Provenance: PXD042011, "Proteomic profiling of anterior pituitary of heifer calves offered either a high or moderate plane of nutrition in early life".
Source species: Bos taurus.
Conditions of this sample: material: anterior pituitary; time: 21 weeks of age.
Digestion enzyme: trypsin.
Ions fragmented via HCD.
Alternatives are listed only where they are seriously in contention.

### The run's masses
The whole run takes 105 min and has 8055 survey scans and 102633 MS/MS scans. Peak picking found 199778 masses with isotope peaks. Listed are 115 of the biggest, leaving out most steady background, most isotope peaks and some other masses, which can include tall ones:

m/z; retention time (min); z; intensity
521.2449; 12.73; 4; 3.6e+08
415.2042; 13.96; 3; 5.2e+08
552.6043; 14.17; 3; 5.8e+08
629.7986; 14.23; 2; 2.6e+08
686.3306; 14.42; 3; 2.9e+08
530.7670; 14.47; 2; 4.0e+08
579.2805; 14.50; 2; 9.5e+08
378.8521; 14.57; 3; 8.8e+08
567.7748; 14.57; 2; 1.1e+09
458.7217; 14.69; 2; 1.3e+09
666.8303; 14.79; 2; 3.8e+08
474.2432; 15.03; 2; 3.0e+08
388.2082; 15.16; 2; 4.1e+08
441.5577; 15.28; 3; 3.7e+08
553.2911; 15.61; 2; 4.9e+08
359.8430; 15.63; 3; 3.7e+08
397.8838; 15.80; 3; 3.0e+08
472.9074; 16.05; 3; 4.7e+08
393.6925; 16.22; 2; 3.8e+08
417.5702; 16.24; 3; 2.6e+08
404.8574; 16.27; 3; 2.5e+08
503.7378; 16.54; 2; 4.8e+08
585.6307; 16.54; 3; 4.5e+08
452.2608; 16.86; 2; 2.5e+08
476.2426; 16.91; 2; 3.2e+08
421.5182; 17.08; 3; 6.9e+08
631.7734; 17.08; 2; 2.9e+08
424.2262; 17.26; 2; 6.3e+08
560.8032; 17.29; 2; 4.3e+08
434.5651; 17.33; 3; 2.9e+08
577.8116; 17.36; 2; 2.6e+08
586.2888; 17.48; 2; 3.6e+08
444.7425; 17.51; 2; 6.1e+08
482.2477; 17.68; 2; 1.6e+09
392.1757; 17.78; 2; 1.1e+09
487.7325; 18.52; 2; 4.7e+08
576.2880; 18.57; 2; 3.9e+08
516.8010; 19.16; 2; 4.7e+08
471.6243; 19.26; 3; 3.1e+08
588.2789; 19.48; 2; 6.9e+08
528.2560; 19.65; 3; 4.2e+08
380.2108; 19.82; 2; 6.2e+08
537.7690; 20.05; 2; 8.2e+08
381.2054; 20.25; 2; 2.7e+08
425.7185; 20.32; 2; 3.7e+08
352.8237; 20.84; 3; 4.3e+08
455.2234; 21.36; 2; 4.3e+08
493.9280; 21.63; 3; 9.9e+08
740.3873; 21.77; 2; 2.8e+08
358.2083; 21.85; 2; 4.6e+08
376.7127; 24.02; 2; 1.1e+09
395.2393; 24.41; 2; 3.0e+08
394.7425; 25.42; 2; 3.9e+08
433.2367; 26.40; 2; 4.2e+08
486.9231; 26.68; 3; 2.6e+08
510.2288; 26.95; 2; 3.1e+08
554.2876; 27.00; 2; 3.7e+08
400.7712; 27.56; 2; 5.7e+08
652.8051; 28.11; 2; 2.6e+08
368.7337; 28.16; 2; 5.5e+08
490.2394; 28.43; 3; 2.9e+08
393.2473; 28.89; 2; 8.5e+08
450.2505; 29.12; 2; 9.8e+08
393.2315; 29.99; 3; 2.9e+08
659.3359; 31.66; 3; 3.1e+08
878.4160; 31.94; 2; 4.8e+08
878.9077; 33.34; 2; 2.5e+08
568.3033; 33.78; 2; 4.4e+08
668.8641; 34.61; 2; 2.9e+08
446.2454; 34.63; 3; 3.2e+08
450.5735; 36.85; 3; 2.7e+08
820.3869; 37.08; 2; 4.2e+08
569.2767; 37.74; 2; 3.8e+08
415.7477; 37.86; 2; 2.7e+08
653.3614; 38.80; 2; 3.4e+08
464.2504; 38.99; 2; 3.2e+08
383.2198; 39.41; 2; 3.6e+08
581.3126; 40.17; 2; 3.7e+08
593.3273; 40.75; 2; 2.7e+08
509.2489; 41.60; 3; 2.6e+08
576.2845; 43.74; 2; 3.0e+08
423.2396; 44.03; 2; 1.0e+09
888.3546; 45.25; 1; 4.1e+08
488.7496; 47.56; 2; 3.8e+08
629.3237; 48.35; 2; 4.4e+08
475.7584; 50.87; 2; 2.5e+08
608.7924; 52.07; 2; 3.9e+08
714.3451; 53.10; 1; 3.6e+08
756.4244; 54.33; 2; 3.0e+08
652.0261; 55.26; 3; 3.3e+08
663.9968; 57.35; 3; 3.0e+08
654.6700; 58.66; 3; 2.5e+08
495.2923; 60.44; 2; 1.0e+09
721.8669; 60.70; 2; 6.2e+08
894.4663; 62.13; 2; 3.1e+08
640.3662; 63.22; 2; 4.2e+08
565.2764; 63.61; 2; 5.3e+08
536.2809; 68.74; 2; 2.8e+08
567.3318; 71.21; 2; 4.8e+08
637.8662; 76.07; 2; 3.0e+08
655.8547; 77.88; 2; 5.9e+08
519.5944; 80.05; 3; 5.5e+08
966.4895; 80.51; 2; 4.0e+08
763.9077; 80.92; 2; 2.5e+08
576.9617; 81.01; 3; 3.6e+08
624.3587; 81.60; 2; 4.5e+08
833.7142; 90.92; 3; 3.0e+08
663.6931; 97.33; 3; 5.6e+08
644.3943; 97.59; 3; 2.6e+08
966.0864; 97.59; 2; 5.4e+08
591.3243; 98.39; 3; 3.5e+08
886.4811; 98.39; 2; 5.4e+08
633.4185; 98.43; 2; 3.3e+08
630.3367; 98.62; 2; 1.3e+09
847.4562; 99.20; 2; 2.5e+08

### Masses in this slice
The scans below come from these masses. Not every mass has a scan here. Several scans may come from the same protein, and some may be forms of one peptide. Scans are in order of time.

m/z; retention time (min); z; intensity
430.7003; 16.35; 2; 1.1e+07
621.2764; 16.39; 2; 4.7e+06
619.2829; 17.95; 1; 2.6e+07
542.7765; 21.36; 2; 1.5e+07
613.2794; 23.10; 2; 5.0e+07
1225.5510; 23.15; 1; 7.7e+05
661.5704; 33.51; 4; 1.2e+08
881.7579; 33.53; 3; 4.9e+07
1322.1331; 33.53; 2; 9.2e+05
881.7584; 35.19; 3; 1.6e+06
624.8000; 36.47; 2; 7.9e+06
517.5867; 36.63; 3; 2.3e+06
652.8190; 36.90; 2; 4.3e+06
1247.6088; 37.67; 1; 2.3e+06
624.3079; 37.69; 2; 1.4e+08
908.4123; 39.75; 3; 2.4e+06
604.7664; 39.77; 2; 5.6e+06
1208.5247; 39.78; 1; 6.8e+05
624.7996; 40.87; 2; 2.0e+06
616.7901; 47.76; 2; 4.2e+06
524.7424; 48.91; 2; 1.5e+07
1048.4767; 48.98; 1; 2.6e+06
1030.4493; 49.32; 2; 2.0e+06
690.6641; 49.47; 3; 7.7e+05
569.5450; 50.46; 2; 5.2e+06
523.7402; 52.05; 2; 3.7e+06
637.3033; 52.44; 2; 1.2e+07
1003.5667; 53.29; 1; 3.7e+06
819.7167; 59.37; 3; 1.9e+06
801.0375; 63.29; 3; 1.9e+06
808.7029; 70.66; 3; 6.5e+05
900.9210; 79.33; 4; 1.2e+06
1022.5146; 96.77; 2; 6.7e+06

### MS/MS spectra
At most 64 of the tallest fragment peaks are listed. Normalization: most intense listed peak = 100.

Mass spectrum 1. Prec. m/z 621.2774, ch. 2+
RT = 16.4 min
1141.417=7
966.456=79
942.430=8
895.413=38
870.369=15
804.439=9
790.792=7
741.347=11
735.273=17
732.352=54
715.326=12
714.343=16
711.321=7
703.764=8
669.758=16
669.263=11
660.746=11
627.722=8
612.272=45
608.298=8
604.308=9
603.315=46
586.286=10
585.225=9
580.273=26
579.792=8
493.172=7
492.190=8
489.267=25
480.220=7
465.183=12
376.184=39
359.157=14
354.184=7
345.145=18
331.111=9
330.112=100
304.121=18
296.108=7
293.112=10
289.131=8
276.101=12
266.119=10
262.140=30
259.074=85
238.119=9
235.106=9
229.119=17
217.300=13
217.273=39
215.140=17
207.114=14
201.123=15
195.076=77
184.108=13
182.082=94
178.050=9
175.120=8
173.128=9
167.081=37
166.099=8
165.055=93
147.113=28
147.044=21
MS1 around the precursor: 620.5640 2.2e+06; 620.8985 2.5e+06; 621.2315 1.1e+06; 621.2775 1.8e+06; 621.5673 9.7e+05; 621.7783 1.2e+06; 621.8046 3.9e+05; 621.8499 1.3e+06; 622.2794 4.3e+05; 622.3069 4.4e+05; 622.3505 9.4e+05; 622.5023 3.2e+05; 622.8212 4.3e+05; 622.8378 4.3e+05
Peak labels:
  330.11 b(3)-NH3
  259.07 b(2)-NH3
  966.46 y(8)
  732.35 y(6)
  603.32 y(5)
  612.27 parent-H2O++
  376.18 y(3)
  895.41 y(7)
  262.14 y(2)
  147.11 y(1)
  489.27 y(4)
  735.27 b(6)-H2O
  714.34 y(6)-H2O
  207.11 internal-AY-CO
  359.16 y(3)-NH3
  715.33 y(6)-NH3
  276.10 b(2)
  293.11 internal-YE
  586.29 y(5)-NH3
  235.11 internal-AY
  492.19 b(4)-H2O
  493.17 b(4)-NH3
Sequence: QM[Oxidation]AYENLNDK
Estimated probability: 0.99
Lower-ranked matches: none
From: Secretogranin-2 (SCG2, P20616)

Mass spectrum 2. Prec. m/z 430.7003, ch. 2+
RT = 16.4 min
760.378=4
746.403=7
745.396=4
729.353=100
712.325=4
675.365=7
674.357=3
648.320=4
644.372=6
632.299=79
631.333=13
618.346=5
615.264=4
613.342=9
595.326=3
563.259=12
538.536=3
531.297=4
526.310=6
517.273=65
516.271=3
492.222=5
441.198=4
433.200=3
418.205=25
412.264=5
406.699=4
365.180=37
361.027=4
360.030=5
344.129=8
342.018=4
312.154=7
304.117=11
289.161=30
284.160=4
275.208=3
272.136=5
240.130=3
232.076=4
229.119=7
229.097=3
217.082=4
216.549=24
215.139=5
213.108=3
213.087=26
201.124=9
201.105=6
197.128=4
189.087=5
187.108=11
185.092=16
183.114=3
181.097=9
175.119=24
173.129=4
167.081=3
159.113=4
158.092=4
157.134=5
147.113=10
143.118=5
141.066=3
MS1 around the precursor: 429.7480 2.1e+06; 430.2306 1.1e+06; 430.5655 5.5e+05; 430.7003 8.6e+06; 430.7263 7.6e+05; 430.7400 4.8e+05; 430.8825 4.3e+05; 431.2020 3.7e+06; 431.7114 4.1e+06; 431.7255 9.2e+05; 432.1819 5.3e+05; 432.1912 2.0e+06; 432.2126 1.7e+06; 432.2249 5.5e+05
Peak labels:
  729.35 y(6)
  632.30 y(5)
  517.27 y(4)
  365.18 y(6)++
  289.16 y(2)
  213.09 internal-PD
  418.21 y(3)
  175.12 y(1)
  185.09 internal-PD-CO
  201.12 internal-VE-CO
  344.13 b(3)
  229.12 internal-VE
  312.15 internal-PDV
  201.11 a(2)
  272.14 y(2)-NH3
  158.09 y(1)-NH3
  712.33 y(6)-NH3
  441.20 internal-PDVE
  229.10 b(2)
Sequence: MPDVENR
Estimated probability: 0.99
Lower-ranked matches: none
From: Secretogranin-2 (SCG2, P20616)

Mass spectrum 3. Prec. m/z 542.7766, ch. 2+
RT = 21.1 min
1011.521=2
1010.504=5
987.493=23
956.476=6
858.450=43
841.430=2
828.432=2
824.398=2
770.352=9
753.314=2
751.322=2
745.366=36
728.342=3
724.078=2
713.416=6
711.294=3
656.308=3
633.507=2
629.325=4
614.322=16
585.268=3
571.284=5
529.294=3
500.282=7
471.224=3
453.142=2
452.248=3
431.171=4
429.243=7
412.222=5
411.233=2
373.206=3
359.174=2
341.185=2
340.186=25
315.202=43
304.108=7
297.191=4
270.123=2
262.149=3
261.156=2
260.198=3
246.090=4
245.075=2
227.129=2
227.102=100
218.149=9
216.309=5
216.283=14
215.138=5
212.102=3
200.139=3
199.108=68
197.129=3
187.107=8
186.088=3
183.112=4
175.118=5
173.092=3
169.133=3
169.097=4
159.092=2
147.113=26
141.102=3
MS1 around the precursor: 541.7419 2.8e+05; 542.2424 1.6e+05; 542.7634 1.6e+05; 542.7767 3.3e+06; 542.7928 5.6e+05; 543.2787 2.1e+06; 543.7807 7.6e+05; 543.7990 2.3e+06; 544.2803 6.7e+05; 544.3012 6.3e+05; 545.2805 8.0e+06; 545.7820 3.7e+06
Peak labels:
  227.10 b(2)
  199.11 a(2)
  858.45 y(8)
  315.20 y(3)
  745.37 y(7)
  147.11 y(1)
  340.19 b(3)
  987.49 y(9)
  614.32 y(6)
  770.35 b(7)
  218.15 y(2)
  429.24 y(4)
  500.28 y(5)
  412.22 y(4)-NH3
  431.17 internal-MNAN
  169.10 internal-PA
  297.19 y(3)-H2O
  246.09 internal-MN
  471.22 b(4)
  200.14 y(2)-H2O
  656.31 b(6)
  728.34 y(7)-NH3
  141.10 internal-PA-CO
  212.10 internal-NP
  585.27 b(5)
  186.09 internal-NA
  753.31 b(7)-NH3
  841.43 y(8)-NH3
  411.23 y(4)-H2O
  359.17 internal-IMN
Sequence: PEIMNANPAK
Estimated probability: 0.99
Lower-ranked matches: none
From: Secretogranin-2 (SCG2, P20616)

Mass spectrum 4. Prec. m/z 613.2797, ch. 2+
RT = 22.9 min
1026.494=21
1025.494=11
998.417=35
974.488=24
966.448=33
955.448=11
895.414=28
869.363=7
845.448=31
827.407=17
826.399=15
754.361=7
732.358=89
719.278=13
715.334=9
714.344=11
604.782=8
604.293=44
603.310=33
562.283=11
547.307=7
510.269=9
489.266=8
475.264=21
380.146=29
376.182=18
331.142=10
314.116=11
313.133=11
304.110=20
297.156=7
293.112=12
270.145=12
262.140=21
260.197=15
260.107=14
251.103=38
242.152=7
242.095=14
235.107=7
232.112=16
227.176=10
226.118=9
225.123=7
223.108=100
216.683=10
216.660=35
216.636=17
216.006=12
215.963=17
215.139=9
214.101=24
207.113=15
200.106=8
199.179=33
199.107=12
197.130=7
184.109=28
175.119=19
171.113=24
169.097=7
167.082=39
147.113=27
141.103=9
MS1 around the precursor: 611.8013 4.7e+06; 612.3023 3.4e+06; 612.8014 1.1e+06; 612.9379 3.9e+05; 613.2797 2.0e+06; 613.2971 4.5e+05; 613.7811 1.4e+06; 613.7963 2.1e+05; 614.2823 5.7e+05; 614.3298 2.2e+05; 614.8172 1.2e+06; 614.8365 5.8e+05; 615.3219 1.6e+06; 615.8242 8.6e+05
Relative to scan 1, this peptide measures about 16.00 Da lighter. Shared peaks include that scan's y(1), y(2), y(3), y(4), y(5), y(6), y(7) and y(8). Shifted by that mass: scan 1's b(2) to 260.11.
Peak labels:
  732.36 y(6)
  966.45 y(8)
  603.31 y(5)
  895.41 y(7)
  147.11 y(1)
  262.14 y(2)
  376.18 y(3)
  232.11 a(2)
  242.10 b(2)-H2O
  260.11 b(2)
  719.28 b(6)-H2O
  314.12 b(3)-NH3
  313.13 b(3)-H2O
  714.34 y(6)-H2O
  331.14 b(3)
  715.33 y(6)-NH3
  489.27 y(4)
Sequence: QMAYENLNDK
Estimated probability: 0.99
Lower-ranked matches: none
From: Secretogranin-2 (SCG2, P20616)

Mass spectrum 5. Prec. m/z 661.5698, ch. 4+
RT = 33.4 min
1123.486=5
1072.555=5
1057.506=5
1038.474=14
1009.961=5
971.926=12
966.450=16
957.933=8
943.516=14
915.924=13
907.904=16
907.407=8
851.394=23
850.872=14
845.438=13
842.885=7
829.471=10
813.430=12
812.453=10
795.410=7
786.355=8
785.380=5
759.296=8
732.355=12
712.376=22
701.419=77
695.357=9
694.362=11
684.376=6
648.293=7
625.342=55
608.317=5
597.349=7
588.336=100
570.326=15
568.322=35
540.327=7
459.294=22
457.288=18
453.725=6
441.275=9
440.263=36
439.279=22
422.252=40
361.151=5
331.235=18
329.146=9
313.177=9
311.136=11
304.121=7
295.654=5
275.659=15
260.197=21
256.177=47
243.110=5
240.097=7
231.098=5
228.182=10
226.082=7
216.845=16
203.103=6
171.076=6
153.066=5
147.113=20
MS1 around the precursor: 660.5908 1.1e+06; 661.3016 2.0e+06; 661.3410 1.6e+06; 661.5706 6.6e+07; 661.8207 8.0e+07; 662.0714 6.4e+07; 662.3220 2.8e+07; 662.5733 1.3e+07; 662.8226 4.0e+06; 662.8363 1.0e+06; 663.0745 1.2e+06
Peak labels:
  588.34 y(5)
  701.42 y(6)
  625.34 b(6)
  256.18 b(2)
  422.25 b(4)-H2O
  440.26 b(4)
  568.32 b(5)
  851.39 y(14)++
  712.38 b(7)
  459.29 y(4)
  260.20 y(2)
  147.11 y(1)
  331.24 y(3)
  907.90 b(16)++
  966.45 y(16)++
  570.33 y(5)-H2O
  275.66 b(5)-H2O++
  850.87 b(15)++
  1038.47 y(18)++
  943.52 y(8)
  915.92 y(15)++
  813.43 b(8)
  971.93 b(17)++
  311.14 internal-EQA-H2O
  694.36 b(7)-H2O
  812.45 y(7)-NH3
  829.47 y(7)
  228.18 a(2)
  313.18 b(6)++
  329.15 internal-EQA
  695.36 b(7)-NH3
  957.93 y(16)-NH3++
  786.36 b(14)++
  907.41 y(15)-NH3++
  842.89 y(14)-NH3++
  540.33 a(5)
  597.35 a(6)
  795.41 b(8)-H2O
  648.29 b(17)+++
  684.38 a(7)
  203.10 internal-TE-CO
  243.11 internal-NQ
  608.32 b(6)-NH3
  1009.96 y(17)++
  1072.56 y(9)
  785.38 y(13)-NH3++
  1057.51 b(10)
  231.10 internal-TE
Sequence: RVPSQGSTEDDRQDENQIEQALK
Estimated probability: 0.99
Lower-ranked matches: none
From: Secretogranin-2 (SCG2, P20616)

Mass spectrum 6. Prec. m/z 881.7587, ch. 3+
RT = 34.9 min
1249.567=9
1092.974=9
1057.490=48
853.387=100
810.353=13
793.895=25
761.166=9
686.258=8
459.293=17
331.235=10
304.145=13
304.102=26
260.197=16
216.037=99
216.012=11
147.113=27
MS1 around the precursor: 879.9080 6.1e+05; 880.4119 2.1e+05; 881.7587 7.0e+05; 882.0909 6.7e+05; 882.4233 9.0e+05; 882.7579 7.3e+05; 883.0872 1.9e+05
Same neutral mass as scan 5, in a different charge state. The peaks in common include that scan's b(10), y(1), y(2), y(3) and y(4).
Peak labels:
  1057.49 b(10)
  147.11 y(1)
  793.90 y(13)++
  459.29 y(4)
  260.20 y(2)
  331.24 y(3)
Sequence: RVPSQGSTEDDRQDENQIEQALK
Estimated probability: 0.60
Lower-ranked matches: none
From: Secretogranin-2 (SCG2, P20616), if the peptide is right

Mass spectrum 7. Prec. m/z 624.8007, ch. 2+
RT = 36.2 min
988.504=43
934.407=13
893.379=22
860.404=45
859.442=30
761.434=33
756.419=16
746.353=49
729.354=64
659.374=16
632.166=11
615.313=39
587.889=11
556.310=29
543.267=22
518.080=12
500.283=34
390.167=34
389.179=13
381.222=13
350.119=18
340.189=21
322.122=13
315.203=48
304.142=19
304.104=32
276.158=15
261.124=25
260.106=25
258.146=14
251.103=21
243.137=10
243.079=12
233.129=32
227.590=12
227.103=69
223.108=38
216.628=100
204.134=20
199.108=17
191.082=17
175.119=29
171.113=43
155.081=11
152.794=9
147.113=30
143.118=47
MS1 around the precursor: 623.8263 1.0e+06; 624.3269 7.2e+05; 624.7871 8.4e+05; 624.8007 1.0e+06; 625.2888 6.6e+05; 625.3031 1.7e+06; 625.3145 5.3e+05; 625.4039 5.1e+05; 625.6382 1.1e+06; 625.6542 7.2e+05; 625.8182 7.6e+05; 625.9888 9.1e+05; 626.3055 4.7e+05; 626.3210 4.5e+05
Relative to scan 3, this peptide measures about 164.05 Da heavier. Recurring here: scan 3's y(1), y(3) and y(5). Moved by the same mass: scan 3's b(7) to 934.41 (b(8) here).
Peak labels:
  746.35 y(7)
  315.20 y(3)
  615.31 y(6)
  500.28 y(5)
  390.17 b(3)
  233.13 a(2)
  859.44 y(8)
  147.11 y(1)
  261.12 b(2)
  543.27 y(10)++
  340.19 internal-PEI
  934.41 b(8)
Sequence: YPEIMN[Deamidated]ANPAK
Estimated probability: 0.90
Lower-ranked matches: YPEIMNAN[Deamidated]PAK 0.05
From: Secretogranin-2 (SCG2, P20616)

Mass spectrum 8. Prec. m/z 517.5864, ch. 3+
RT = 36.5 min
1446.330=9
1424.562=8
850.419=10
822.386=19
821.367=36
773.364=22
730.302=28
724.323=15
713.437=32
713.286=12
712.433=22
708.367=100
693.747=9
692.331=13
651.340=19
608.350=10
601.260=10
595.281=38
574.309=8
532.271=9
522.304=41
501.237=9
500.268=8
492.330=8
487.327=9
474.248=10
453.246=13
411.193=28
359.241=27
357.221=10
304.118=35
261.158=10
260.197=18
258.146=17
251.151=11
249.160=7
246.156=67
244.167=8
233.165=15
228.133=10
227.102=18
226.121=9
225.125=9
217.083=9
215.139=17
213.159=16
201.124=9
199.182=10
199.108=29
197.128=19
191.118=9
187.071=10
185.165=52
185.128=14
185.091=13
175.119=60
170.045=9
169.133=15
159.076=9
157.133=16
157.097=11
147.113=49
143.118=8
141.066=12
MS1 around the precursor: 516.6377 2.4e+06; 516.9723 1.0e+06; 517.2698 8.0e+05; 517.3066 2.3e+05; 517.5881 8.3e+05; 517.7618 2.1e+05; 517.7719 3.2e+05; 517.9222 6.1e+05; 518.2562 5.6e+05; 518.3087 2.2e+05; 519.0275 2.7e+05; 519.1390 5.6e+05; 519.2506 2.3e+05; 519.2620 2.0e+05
Peak labels:
  708.37 y(6)
  246.16 y(2)
  175.12 y(1)
  522.30 y(4)
  730.30 b(6)
  359.24 y(3)
  651.34 y(5)
  601.26 b(5)
Sequence: NDKDQELGEYLAR
Estimated probability: 0.99
Lower-ranked matches: none
From: Secretogranin-2 (SCG2, P20616)

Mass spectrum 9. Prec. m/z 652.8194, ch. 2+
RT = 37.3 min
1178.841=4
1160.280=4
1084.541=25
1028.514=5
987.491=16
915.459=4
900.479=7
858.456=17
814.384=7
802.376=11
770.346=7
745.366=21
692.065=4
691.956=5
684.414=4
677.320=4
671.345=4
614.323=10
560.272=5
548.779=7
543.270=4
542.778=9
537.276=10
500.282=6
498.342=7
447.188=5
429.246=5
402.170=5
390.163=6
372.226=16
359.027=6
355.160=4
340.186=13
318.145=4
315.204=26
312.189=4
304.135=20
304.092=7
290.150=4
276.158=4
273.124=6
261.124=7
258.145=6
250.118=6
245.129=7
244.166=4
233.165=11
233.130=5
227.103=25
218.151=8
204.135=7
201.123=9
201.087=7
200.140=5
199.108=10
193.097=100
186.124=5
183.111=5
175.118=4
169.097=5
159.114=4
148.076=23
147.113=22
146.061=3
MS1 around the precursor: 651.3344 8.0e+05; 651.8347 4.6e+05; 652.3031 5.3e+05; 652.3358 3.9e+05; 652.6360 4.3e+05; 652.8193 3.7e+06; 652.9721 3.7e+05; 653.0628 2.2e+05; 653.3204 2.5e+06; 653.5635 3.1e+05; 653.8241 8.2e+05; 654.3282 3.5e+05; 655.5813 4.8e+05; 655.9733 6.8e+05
Relative to scan 7, the neutral mass is about 56.04 Da heavier. Shared peaks include that scan's y(1), y(3) and y(5).
Peak labels:
  193.10 a(1)
  315.20 y(3)
  1084.54 y(10)
  227.10 internal-PE
  147.11 y(1)
  745.37 y(7)
  858.46 y(8)
  987.49 y(9)
  340.19 internal-PEI
  199.11 internal-PE-CO
  614.32 y(6)
  201.12 y(2)-NH3
  542.78 y(10)++
  218.15 y(2)
  500.28 y(5)
  429.25 y(4)
  560.27 b(4)
  200.14 y(2)-H2O
  169.10 internal-PA
  447.19 b(3)
  290.15 a(2)
  318.15 b(2)
Sequence: [Carbamidomethyl]-YPEIMNANPAK
Estimated probability: 0.90
Lower-ranked matches: none
From: Secretogranin-2 (SCG2, P20616)

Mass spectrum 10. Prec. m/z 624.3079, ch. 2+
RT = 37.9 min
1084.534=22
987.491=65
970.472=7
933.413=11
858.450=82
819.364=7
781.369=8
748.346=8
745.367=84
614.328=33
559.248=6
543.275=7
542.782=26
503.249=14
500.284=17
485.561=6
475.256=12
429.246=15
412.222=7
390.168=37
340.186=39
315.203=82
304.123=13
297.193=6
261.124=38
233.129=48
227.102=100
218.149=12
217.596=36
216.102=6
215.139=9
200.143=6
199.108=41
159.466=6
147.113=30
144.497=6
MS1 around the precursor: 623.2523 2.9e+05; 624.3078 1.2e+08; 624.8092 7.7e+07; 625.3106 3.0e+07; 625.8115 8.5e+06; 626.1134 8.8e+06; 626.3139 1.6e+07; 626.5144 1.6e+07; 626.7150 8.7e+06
Relative to scan 9, this peptide measures about 57.02 Da lighter. Recurring here: that scan's y(4), y(5), y(6), y(7), y(8), y(9), y(10) and y(10)++. Moved by the same mass: that scan's b(2) to 261.12, b(3) to 390.17, b(4) to 503.25.
Peak labels:
  227.10 internal-PE
  745.37 y(7)
  858.45 y(8)
  315.20 y(3)
  987.49 y(9)
  233.13 a(2)
  199.11 internal-PE-CO
  340.19 internal-PEI
  261.12 b(2)
  390.17 b(3)
  614.33 y(6)
  147.11 y(1)
  542.78 y(10)++
  1084.53 y(10)
  500.28 y(5)
  429.25 y(4)
  503.25 b(4)
  475.26 a(4)
  218.15 y(2)
  933.41 b(8)
  970.47 y(9)-NH3
  412.22 y(4)-NH3
  819.36 b(7)
  297.19 y(3)-H2O
Sequence: YPEIMNANPAK
Estimated probability: 0.99
Lower-ranked matches: none
From: Secretogranin-2 (SCG2, P20616)

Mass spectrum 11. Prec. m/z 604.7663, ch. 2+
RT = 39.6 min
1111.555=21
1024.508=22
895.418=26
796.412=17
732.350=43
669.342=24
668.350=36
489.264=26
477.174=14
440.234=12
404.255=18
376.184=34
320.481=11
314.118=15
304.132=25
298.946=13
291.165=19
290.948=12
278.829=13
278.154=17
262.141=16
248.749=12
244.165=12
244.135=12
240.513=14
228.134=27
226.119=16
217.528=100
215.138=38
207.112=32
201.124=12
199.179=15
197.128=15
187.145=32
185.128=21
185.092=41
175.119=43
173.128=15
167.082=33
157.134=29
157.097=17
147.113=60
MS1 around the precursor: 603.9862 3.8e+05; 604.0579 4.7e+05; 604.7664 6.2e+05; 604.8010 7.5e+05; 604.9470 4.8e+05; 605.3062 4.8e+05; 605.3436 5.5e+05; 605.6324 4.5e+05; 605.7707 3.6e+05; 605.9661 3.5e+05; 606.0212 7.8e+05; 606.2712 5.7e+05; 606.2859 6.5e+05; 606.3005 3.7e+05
Relative to scan 4, the neutral mass is about 17.03 Da lighter. Shared peaks include that scan's y(1), y(2), y(3), y(4), y(6) and y(7). Shifted by that mass: that scan's b(3) to 314.12.
Peak labels:
  147.11 y(1)
  732.35 y(6)
  376.18 y(3)
  895.42 y(7)
  489.26 y(4)
  262.14 y(2)
  314.12 b(3)
  477.17 b(4)
Sequence: [Gln->pyro-Glu]-QMAYENLNDK
Estimated probability: 0.99
Lower-ranked matches: none
From: Secretogranin-2 (SCG2, P20616)

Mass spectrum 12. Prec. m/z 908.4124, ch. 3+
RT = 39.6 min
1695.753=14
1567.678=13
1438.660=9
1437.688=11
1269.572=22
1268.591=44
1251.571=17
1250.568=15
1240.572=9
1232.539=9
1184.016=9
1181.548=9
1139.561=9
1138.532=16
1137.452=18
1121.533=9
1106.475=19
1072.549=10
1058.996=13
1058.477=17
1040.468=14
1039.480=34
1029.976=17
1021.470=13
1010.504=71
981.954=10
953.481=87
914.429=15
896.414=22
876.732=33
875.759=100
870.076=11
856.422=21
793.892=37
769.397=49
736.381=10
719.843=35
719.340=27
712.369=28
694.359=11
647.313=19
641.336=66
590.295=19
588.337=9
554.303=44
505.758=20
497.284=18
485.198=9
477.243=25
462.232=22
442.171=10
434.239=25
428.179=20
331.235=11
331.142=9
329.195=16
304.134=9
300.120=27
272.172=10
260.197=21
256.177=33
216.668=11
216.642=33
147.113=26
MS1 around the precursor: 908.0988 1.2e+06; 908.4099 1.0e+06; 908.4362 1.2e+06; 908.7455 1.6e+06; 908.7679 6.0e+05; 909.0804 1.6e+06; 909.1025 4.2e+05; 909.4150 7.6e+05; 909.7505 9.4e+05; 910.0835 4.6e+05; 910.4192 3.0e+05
Compared with scan 5, this peptide measures about 79.97 Da heavier. Recurring here: scan 5's b(2), b(7), y(1), y(2), y(3) and y(5). Moved by the same mass: that scan's b(10) to 1137.45.
Peak labels:
  875.76 parent-H3PO4+++
  793.89 y(13)++
  719.84 b(13)-H3PO4++
  1039.48 b(10)-H3PO4
  256.18 b(2)
  712.37 b(7)
  147.11 y(1)
  260.20 y(2)
  1137.45 b(10)
  331.24 y(3)
  694.36 b(7)-H2O
  736.38 y(12)++
  588.34 y(5)
  1438.66 b(13)-H3PO4
Sequence: RVPSQGST[Phospho]EDDRQDENQIEQALK
Estimated probability: 0.55
Lower-ranked matches: RVPS[Phospho]QGSTEDDRQDENQIEQALK 0.15; RVPSQGS[Phospho]TEDDRQDENQIEQALK 0.15
From: Secretogranin-2 (SCG2, P20616)

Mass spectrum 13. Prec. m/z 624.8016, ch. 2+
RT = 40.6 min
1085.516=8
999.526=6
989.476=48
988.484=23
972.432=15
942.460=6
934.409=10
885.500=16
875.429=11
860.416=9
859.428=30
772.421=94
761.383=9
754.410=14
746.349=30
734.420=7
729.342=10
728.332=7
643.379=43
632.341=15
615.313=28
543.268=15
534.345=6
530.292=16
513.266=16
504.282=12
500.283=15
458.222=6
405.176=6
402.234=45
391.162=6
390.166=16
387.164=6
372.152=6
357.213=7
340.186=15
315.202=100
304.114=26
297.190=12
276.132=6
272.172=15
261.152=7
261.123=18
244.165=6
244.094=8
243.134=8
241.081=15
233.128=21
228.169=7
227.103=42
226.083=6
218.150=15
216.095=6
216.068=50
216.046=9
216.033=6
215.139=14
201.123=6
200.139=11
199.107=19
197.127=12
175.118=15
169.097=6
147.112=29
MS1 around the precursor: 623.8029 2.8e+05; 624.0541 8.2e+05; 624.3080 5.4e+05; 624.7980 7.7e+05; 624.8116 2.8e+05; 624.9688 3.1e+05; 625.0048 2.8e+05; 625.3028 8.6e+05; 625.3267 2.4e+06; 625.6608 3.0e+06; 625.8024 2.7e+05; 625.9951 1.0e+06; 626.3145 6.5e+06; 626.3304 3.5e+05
Same precursor as scan 7, but 4 min later. The peaks in common include that scan's b(8), y(1), y(3), y(5), y(6), y(7), y(8) and y(10)++.
Peak labels:
  315.20 y(3)
  859.43 y(8)
  746.35 y(7)
  147.11 y(1)
  615.31 y(6)
  988.48 y(9)
  233.13 a(2)
  261.12 b(2)
  390.17 b(3)
  340.19 internal-PEI
  500.28 y(5)
  543.27 y(10)++
  218.15 y(2)
  297.19 y(3)-H2O
  200.14 y(2)-H2O
  934.41 b(8)
  1085.52 y(10)
  372.15 b(3)-H2O
  201.12 y(2)-NH3
Sequence: YPEIMN[Deamidated]ANPAK
Estimated probability: 0.95
Lower-ranked matches: none
From: Secretogranin-2 (SCG2, P20616)

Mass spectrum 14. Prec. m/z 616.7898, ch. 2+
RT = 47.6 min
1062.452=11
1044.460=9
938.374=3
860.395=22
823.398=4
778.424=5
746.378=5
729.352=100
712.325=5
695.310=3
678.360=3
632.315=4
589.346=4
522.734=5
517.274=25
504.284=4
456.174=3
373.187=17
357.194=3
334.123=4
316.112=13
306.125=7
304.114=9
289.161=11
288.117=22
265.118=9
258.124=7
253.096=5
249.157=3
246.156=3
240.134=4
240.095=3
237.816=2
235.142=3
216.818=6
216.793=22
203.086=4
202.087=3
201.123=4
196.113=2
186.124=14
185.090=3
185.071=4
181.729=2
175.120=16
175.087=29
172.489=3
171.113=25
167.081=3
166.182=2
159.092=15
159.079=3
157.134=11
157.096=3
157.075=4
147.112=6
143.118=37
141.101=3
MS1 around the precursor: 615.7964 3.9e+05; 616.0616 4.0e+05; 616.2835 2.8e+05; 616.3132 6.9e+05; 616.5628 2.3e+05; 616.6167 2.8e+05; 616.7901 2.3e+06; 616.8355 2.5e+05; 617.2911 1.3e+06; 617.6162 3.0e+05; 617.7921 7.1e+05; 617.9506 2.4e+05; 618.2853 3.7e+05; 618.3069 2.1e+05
Compared with scan 2, the neutral mass is about 372.18 Da heavier. Recurring here: scan 2's y(1), y(2), y(4) and y(6).
Peak labels:
  729.35 y(6)
  143.12 a(2)
  171.11 b(2)
  517.27 y(4)
  860.40 y(7)
  373.19 b(3)
  175.12 y(1)
  159.09 immonium W
  289.16 y(2)
  1044.46 y(8)-H2O
  306.13 internal-W[Oxidation]M-CO
  522.73 y(8)-H2O++
  712.33 y(6)-NH3
  334.12 internal-W[Oxidation]M
Sequence: AVW[Oxidation]MPDVENR
Estimated probability: 0.80
Lower-ranked matches: AVWM[Oxidation]PDVENR 0.20
From: Secretogranin-2 (SCG2, P20616)

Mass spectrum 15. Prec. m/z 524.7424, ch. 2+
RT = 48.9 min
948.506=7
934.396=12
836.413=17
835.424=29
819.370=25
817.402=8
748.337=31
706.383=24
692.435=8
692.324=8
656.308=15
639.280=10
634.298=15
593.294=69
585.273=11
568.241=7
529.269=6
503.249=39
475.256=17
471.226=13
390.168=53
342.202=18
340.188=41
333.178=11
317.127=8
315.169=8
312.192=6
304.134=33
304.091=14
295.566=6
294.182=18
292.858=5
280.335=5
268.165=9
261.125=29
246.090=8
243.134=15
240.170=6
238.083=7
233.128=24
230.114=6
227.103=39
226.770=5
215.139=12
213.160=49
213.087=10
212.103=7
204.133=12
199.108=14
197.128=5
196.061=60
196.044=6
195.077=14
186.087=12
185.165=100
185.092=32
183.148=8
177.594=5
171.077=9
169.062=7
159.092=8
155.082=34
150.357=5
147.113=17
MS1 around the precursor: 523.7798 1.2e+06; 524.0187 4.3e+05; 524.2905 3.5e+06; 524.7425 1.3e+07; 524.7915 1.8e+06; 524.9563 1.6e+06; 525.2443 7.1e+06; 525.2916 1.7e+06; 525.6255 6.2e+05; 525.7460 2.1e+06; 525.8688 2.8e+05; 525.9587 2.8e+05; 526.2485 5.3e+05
Compared with scan 10, the neutral mass is about 199.13 Da lighter. Recurring here: that scan's b(2), b(3), b(4) and b(7). Shifted by that mass: scan 10's y(4) to 230.11 (y(2) here).
Peak labels:
  390.17 b(3)
  503.25 b(4)
  748.34 b(6)
  261.13 b(2)
  819.37 b(7)
  233.13 a(2)
  475.26 a(4)
  634.30 b(5)
  213.09 y(2)-NH3
  212.10 y(2)-H2O
  230.11 y(2)
Sequence: YPEIMNANP
Estimated probability: 0.98
Lower-ranked matches: none
From: Secretogranin-2 (SCG2, P20616)

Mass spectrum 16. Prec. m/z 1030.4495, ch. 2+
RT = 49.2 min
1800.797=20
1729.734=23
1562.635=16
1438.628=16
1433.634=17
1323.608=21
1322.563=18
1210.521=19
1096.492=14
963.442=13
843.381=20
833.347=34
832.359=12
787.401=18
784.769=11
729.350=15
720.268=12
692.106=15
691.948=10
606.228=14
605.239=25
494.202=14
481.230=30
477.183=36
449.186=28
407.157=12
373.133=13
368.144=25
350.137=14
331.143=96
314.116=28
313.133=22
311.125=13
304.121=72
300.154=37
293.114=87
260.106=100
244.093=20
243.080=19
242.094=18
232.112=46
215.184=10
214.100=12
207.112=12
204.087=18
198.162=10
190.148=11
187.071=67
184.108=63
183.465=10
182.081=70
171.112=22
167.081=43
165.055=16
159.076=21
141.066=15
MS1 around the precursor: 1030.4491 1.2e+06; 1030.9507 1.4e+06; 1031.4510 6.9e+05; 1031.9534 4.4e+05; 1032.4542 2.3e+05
Against scan 4, the neutral mass is about 834.34 Da heavier. Recurring here: that scan's b(2) and b(3). Shifted by that mass: scan 4's y(2) to 1096.49 (y(9) here), y(3) to 1210.52 (y(10) here), y(4) to 1323.61 (y(11) here), y(7) to 1729.73 (y(14) here), y(8) to 1800.80 (y(15) here).
Peak labels:
  260.11 b(2)
  331.14 b(3)
  293.11 y(2)-H2O
  182.08 y(1)
  187.07 internal-GE
  232.11 a(2)
  300.15 internal-ELG
  477.18 b(4)-NH3
  833.35 b(7)-NH3
  481.23 y(4)
  314.12 b(3)-NH3
  605.24 b(5)-H2O
  368.14 y(3)
  1729.73 y(14)
  171.11 internal-LG
  313.13 b(3)-H2O
  159.08 internal-GE-CO
  1323.61 y(11)
  1800.80 y(15)
  244.09 internal-EN
  243.08 b(2)-NH3
  1210.52 y(10)
  1322.56 b(11)
  242.09 b(2)-H2O
  1562.64 b(13)-NH3
  606.23 b(5)-NH3
  350.14 y(3)-H2O
  1096.49 y(9)
  494.20 b(4)
  373.13 internal-DQE
  311.13 y(2)
  963.44 y(8)-H2O
  407.16 internal-YEN
  720.27 b(6)-NH3
  832.36 b(7)-H2O
Sequence: QMAYENLNDKDQELGEY
Estimated probability: 0.99
Lower-ranked matches: none
From: Secretogranin-2 (SCG2, P20616)

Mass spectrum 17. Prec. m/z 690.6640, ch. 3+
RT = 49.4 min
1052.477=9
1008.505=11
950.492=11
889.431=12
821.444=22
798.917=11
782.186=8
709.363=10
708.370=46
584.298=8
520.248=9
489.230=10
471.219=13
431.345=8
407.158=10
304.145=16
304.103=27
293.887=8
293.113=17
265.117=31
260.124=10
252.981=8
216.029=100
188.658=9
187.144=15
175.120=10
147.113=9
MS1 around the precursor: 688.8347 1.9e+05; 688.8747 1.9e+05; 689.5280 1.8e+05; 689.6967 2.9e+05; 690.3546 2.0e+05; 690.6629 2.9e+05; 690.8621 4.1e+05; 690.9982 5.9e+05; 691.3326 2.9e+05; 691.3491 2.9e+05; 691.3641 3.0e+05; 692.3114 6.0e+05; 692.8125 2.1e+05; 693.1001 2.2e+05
Peak labels:
  708.37 y(6)
  265.12 a(2)
  821.44 y(7)
  293.11 b(2)
  471.22 internal-ENLN
  889.43 y(15)++
  950.49 y(8)
  175.12 y(1)
  407.16 b(3)
  520.25 b(4)
Sequence: YENLNDKDQELGEYLAR
Estimated probability: 0.90
Lower-ranked matches: none
From: Secretogranin-2 (SCG2, P20616)

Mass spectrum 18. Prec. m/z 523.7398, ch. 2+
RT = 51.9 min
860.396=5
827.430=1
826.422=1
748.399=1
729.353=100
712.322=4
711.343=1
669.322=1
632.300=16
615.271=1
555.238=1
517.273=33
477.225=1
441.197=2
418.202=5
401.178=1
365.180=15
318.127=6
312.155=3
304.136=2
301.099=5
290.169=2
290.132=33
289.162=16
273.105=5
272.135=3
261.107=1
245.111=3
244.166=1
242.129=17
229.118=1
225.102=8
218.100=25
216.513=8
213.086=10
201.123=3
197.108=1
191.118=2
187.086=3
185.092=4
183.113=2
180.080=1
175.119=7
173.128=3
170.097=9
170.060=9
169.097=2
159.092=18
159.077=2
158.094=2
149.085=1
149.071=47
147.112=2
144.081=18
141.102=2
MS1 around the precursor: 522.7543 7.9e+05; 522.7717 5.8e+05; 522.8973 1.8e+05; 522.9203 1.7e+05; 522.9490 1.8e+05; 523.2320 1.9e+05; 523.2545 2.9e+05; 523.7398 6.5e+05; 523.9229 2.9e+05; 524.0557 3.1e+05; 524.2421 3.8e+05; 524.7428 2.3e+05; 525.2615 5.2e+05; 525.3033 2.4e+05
Relative to scan 2, this peptide measures about 186.08 Da heavier. The peaks in common include that scan's y(1), y(2), y(3), y(4), y(5), y(6) and y(6)++.
Peak labels:
  729.35 y(6)
  517.27 y(4)
  290.13 a(2)
  159.09 immonium W
  632.30 y(5)
  289.16 y(2)
  365.18 y(6)++
  213.09 internal-PD
  175.12 y(1)
  318.13 b(2)
  860.40 y(7)
  418.20 y(3)
  185.09 internal-PD-CO
  712.32 y(6)-NH3
  201.12 internal-VE-CO
  312.16 internal-PDV
  272.14 y(2)-NH3
  441.20 internal-PDVE
  158.09 y(1)-NH3
  401.18 y(3)-NH3
  615.27 y(5)-NH3
  555.24 internal-PDVEN
  711.34 y(6)-H2O
  229.12 internal-VE
Sequence: WMPDVENR
Estimated probability: 0.99
Lower-ranked matches: none
From: Secretogranin-2 (SCG2, P20616)

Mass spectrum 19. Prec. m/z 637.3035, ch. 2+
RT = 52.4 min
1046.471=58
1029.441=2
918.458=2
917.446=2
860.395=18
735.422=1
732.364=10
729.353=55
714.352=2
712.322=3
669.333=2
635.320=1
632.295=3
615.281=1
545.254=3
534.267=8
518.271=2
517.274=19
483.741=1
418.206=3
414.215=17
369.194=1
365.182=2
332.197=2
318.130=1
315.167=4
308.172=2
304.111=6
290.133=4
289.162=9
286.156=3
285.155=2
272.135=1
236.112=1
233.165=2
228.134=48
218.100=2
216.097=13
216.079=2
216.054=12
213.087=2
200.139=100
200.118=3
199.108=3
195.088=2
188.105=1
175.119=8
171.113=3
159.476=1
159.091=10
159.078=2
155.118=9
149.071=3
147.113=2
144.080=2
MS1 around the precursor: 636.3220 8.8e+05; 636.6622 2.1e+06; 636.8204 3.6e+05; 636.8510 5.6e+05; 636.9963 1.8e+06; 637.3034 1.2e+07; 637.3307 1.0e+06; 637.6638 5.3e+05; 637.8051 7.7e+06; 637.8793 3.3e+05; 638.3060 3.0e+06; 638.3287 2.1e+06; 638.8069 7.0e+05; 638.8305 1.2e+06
Compared with scan 18, this peptide measures about 227.13 Da heavier. The peaks in common include that scan's y(1), y(2), y(3), y(4), y(5), y(6), y(6)++ and y(7). Shifted by that mass: that scan's b(2) to 545.25 (b(4) here).
Peak labels:
  200.14 a(2)
  1046.47 y(8)
  729.35 y(6)
  228.13 b(2)
  517.27 y(4)
  860.40 y(7)
  414.22 b(3)
  159.09 immonium W
  289.16 y(2)
  175.12 y(1)
  290.13 internal-WM-CO
  545.25 b(4)
  712.32 y(6)-NH3
  632.30 y(5)
  286.16 internal-VW
  418.21 y(3)
  213.09 internal-PD
  365.18 y(6)++
  1029.44 y(8)-NH3
  318.13 internal-WM
  615.28 y(5)-NH3
  272.14 y(2)-NH3
Sequence: [Carbamidomethyl]-AVWMPDVENR
Estimated probability: 0.70
Lower-ranked matches: none
From: Secretogranin-2 (SCG2, P20616), if the peptide is right

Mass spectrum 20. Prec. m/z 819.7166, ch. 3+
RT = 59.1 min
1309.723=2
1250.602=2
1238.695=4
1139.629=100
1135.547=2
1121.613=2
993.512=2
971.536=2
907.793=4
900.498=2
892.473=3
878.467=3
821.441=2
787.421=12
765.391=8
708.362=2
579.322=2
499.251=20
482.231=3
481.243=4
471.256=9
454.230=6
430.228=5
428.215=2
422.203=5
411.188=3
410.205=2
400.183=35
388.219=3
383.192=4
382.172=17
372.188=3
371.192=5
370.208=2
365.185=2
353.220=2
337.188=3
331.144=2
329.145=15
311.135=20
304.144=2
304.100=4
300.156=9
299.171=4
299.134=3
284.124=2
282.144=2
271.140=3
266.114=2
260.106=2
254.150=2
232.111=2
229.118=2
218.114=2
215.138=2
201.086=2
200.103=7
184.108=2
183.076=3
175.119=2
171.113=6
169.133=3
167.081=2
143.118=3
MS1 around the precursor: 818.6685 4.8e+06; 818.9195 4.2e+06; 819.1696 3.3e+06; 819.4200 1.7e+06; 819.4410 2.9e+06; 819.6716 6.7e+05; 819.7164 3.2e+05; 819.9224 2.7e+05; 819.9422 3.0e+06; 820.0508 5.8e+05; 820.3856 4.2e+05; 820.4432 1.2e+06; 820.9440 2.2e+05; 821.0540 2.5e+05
Peak labels: -
Sequence: unidentified

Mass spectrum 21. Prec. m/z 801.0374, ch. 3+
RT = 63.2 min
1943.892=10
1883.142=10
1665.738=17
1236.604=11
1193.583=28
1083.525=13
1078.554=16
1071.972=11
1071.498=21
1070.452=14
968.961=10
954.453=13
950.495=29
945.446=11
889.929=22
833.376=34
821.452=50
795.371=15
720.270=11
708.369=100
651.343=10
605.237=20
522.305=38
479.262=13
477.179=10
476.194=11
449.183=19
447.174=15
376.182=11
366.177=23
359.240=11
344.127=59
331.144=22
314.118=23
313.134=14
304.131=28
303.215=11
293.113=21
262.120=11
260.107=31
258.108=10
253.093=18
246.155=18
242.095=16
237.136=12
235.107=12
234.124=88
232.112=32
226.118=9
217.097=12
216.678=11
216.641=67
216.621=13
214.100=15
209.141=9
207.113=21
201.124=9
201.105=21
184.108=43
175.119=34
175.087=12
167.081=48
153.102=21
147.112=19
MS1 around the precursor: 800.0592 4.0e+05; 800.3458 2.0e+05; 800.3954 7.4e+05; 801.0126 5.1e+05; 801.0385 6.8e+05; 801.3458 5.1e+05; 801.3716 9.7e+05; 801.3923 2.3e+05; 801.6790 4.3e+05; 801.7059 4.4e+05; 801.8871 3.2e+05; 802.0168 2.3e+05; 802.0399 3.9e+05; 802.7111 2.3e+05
Against scan 17, this peptide measures about 331.12 Da heavier. Recurring here: scan 17's y(1), y(6), y(7) and y(8).
Peak labels:
  708.37 y(6)
  821.45 y(7)
  522.31 y(4)
  175.12 y(1)
  232.11 a(2)
  260.11 b(2)
  950.50 y(8)
  1193.58 y(10)
  314.12 b(3)-NH3
  889.93 y(15)++
  331.14 b(3)
  1071.50 y(18)++
  293.11 internal-YE
  207.11 internal-AY-CO
  605.24 b(5)-H2O
  246.16 y(2)
  1078.55 y(9)
  242.10 b(2)-H2O
  313.13 b(3)-H2O
  954.45 y(16)++
  235.11 internal-AY
  359.24 y(3)
  945.45 y(16)-H2O++
  720.27 b(6)-NH3
  476.19 b(4)-H2O
  258.11 internal-QE
  477.18 b(4)-NH3
  651.34 y(5)
Sequence: QMAYENLN[Deamidated]DKDQELGEYLAR
Estimated probability: 0.50
Lower-ranked matches: QMAYEN[Deamidated]LNDKDQELGEYLAR 0.45
From: Secretogranin-2 (SCG2, P20616)

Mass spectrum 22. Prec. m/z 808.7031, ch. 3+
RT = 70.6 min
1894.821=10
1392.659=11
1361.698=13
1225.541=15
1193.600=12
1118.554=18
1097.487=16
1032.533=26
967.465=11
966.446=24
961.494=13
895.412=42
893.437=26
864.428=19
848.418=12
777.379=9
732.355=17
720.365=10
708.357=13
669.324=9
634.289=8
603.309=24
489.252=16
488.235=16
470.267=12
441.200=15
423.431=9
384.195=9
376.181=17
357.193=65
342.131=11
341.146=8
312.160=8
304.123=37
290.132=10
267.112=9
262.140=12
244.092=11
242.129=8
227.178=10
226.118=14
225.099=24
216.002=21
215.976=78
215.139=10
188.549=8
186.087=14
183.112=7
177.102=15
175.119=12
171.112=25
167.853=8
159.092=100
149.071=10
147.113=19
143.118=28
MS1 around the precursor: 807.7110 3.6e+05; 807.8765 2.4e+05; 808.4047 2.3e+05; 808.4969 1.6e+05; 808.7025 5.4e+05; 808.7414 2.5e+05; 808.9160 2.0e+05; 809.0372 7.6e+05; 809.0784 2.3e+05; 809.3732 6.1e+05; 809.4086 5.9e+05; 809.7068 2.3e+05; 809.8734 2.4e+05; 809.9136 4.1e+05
Compared with scan 4, the neutral mass is about 1198.54 Da heavier. Shared peaks include scan 4's y(1), y(2), y(3), y(5), y(6), y(7) and y(8).
Peak labels:
  159.09 immonium W
  357.19 b(3)
  895.41 y(7)
  143.12 a(2)
  171.11 b(2)
  966.45 y(8)
  603.31 y(5)
  147.11 y(1)
  376.18 y(3)
  732.36 y(6)
  488.24 b(4)
  1097.49 y(9)
  1225.54 y(10)
  441.20 internal-PDVE
  262.14 y(2)
  244.09 internal-EN
Sequence: AVWMPDVEN[Deamidated]RQMAYENLNDK
Estimated probability: 0.75
Lower-ranked matches: AVWMPDVENRQ[Deamidated]MAYENLNDK 0.15
From: Secretogranin-2 (SCG2, P20616)

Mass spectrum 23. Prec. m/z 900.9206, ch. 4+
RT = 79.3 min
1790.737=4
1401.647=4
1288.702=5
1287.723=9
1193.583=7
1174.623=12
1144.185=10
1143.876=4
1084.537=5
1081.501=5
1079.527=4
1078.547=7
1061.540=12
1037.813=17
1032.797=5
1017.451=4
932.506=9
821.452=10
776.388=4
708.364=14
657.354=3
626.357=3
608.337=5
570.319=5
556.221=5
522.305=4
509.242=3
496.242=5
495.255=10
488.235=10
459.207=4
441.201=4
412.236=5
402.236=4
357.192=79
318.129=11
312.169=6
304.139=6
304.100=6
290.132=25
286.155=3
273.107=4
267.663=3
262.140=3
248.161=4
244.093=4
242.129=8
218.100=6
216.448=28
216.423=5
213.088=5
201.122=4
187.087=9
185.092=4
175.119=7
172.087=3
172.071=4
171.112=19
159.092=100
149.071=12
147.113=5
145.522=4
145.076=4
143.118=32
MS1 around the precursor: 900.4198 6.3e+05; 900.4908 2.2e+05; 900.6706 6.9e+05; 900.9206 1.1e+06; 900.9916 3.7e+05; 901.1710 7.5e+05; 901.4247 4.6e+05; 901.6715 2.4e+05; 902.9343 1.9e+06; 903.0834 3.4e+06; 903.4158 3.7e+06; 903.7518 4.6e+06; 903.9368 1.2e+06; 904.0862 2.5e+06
Peak labels:
  159.09 immonium W
  357.19 b(3)
  143.12 a(2)
  290.13 internal-WM-CO
  171.11 b(2)
  1037.81 y(26)+++
  708.36 y(6)
  1061.54 y(9)-NH3
  318.13 internal-WM
  488.24 b(4)
  821.45 y(7)
  1193.58 y(10)
  1078.55 y(9)
  175.12 y(1)
  1081.50 y(27)+++
  213.09 internal-PD
  244.09 internal-EN
  522.31 y(4)
  185.09 internal-PD-CO
  441.20 internal-PDVE
  286.16 internal-VW
Sequence: AVWMPDVENRQMAYEN[Deamidated]LNDKDQELGEYLAR isolated at M+2
Estimated probability: 0.30
Lower-ranked matches: AVWMPDVEN[Deamidated]RQMAYENLNDKDQELGEYLAR isolated at M+2 0.25; AVWMPDVENRQMAYENLN[Deamidated]DKDQELGEYLAR isolated at M+2 0.25; AVWMPDVENRQ[Deamidated]MAYENLNDKDQELGEYLAR isolated at M+2 0.05
From: Secretogranin-2 (SCG2, P20616)

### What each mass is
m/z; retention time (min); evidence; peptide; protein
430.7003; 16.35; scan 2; MPDVENR; SCG2
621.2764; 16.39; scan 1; QM[Oxidation]AYENLNDK; SCG2
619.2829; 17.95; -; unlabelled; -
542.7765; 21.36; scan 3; PEIMNANPAK; SCG2
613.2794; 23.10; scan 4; QMAYENLNDK; SCG2
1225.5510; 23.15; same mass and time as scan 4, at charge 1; QMAYENLNDK; SCG2
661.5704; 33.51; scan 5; RVPSQGSTEDDRQDENQIEQALK; SCG2
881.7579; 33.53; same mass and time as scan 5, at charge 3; RVPSQGSTEDDRQDENQIEQALK; SCG2
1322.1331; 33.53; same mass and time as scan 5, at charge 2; RVPSQGSTEDDRQDENQIEQALK; SCG2
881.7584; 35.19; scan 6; RVPSQGSTEDDRQDENQIEQALK (uncertain); SCG2, if the peptide is right
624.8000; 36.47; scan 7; YPEIMN[Deamidated]ANPAK (site uncertain); SCG2
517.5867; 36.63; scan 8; NDKDQELGEYLAR; SCG2
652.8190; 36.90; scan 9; [Carbamidomethyl]-YPEIMNANPAK; SCG2
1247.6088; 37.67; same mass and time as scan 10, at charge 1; YPEIMNANPAK; SCG2
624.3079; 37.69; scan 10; YPEIMNANPAK; SCG2
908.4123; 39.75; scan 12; RVPSQGST[Phospho]EDDRQDENQIEQALK (site uncertain); SCG2
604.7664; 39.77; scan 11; [Gln->pyro-Glu]-QMAYENLNDK; SCG2
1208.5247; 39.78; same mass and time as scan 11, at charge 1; [Gln->pyro-Glu]-QMAYENLNDK; SCG2
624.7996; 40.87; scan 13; YPEIMN[Deamidated]ANPAK; SCG2
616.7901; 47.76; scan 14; AVW[Oxidation]MPDVENR (site uncertain); SCG2
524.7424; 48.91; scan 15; YPEIMNANP; SCG2
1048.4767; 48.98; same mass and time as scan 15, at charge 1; YPEIMNANP; SCG2
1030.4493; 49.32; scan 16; QMAYENLNDKDQELGEY; SCG2
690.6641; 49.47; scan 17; YENLNDKDQELGEYLAR; SCG2
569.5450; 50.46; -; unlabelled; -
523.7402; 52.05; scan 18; WMPDVENR; SCG2
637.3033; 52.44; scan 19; [Carbamidomethyl]-AVWMPDVENR (uncertain); SCG2, if the peptide is right
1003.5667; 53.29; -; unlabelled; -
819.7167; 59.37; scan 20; unlabelled; -
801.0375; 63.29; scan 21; QMAYENLN[Deamidated]DKDQELGEYLAR (site uncertain); SCG2
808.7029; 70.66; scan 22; AVWMPDVEN[Deamidated]RQMAYENLNDK (uncertain); SCG2
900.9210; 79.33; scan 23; AVWMPDVENRQMAYEN[Deamidated]LNDKDQELGEYLAR isolated at M+2 (uncertain); SCG2
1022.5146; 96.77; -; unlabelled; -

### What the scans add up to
- Scans 1, 2, 3, 4, 5, 7, 8, 9, 10, 11, 12, 13, 14, 15, 16, 17, 18, 21, 22 and 23: 14 peptides of Secretogranin-2 (SCG2, P20616). These scans cover residues 477-506 and 511-544 of its 613 residues. Scans 6 and 19 may belong here too.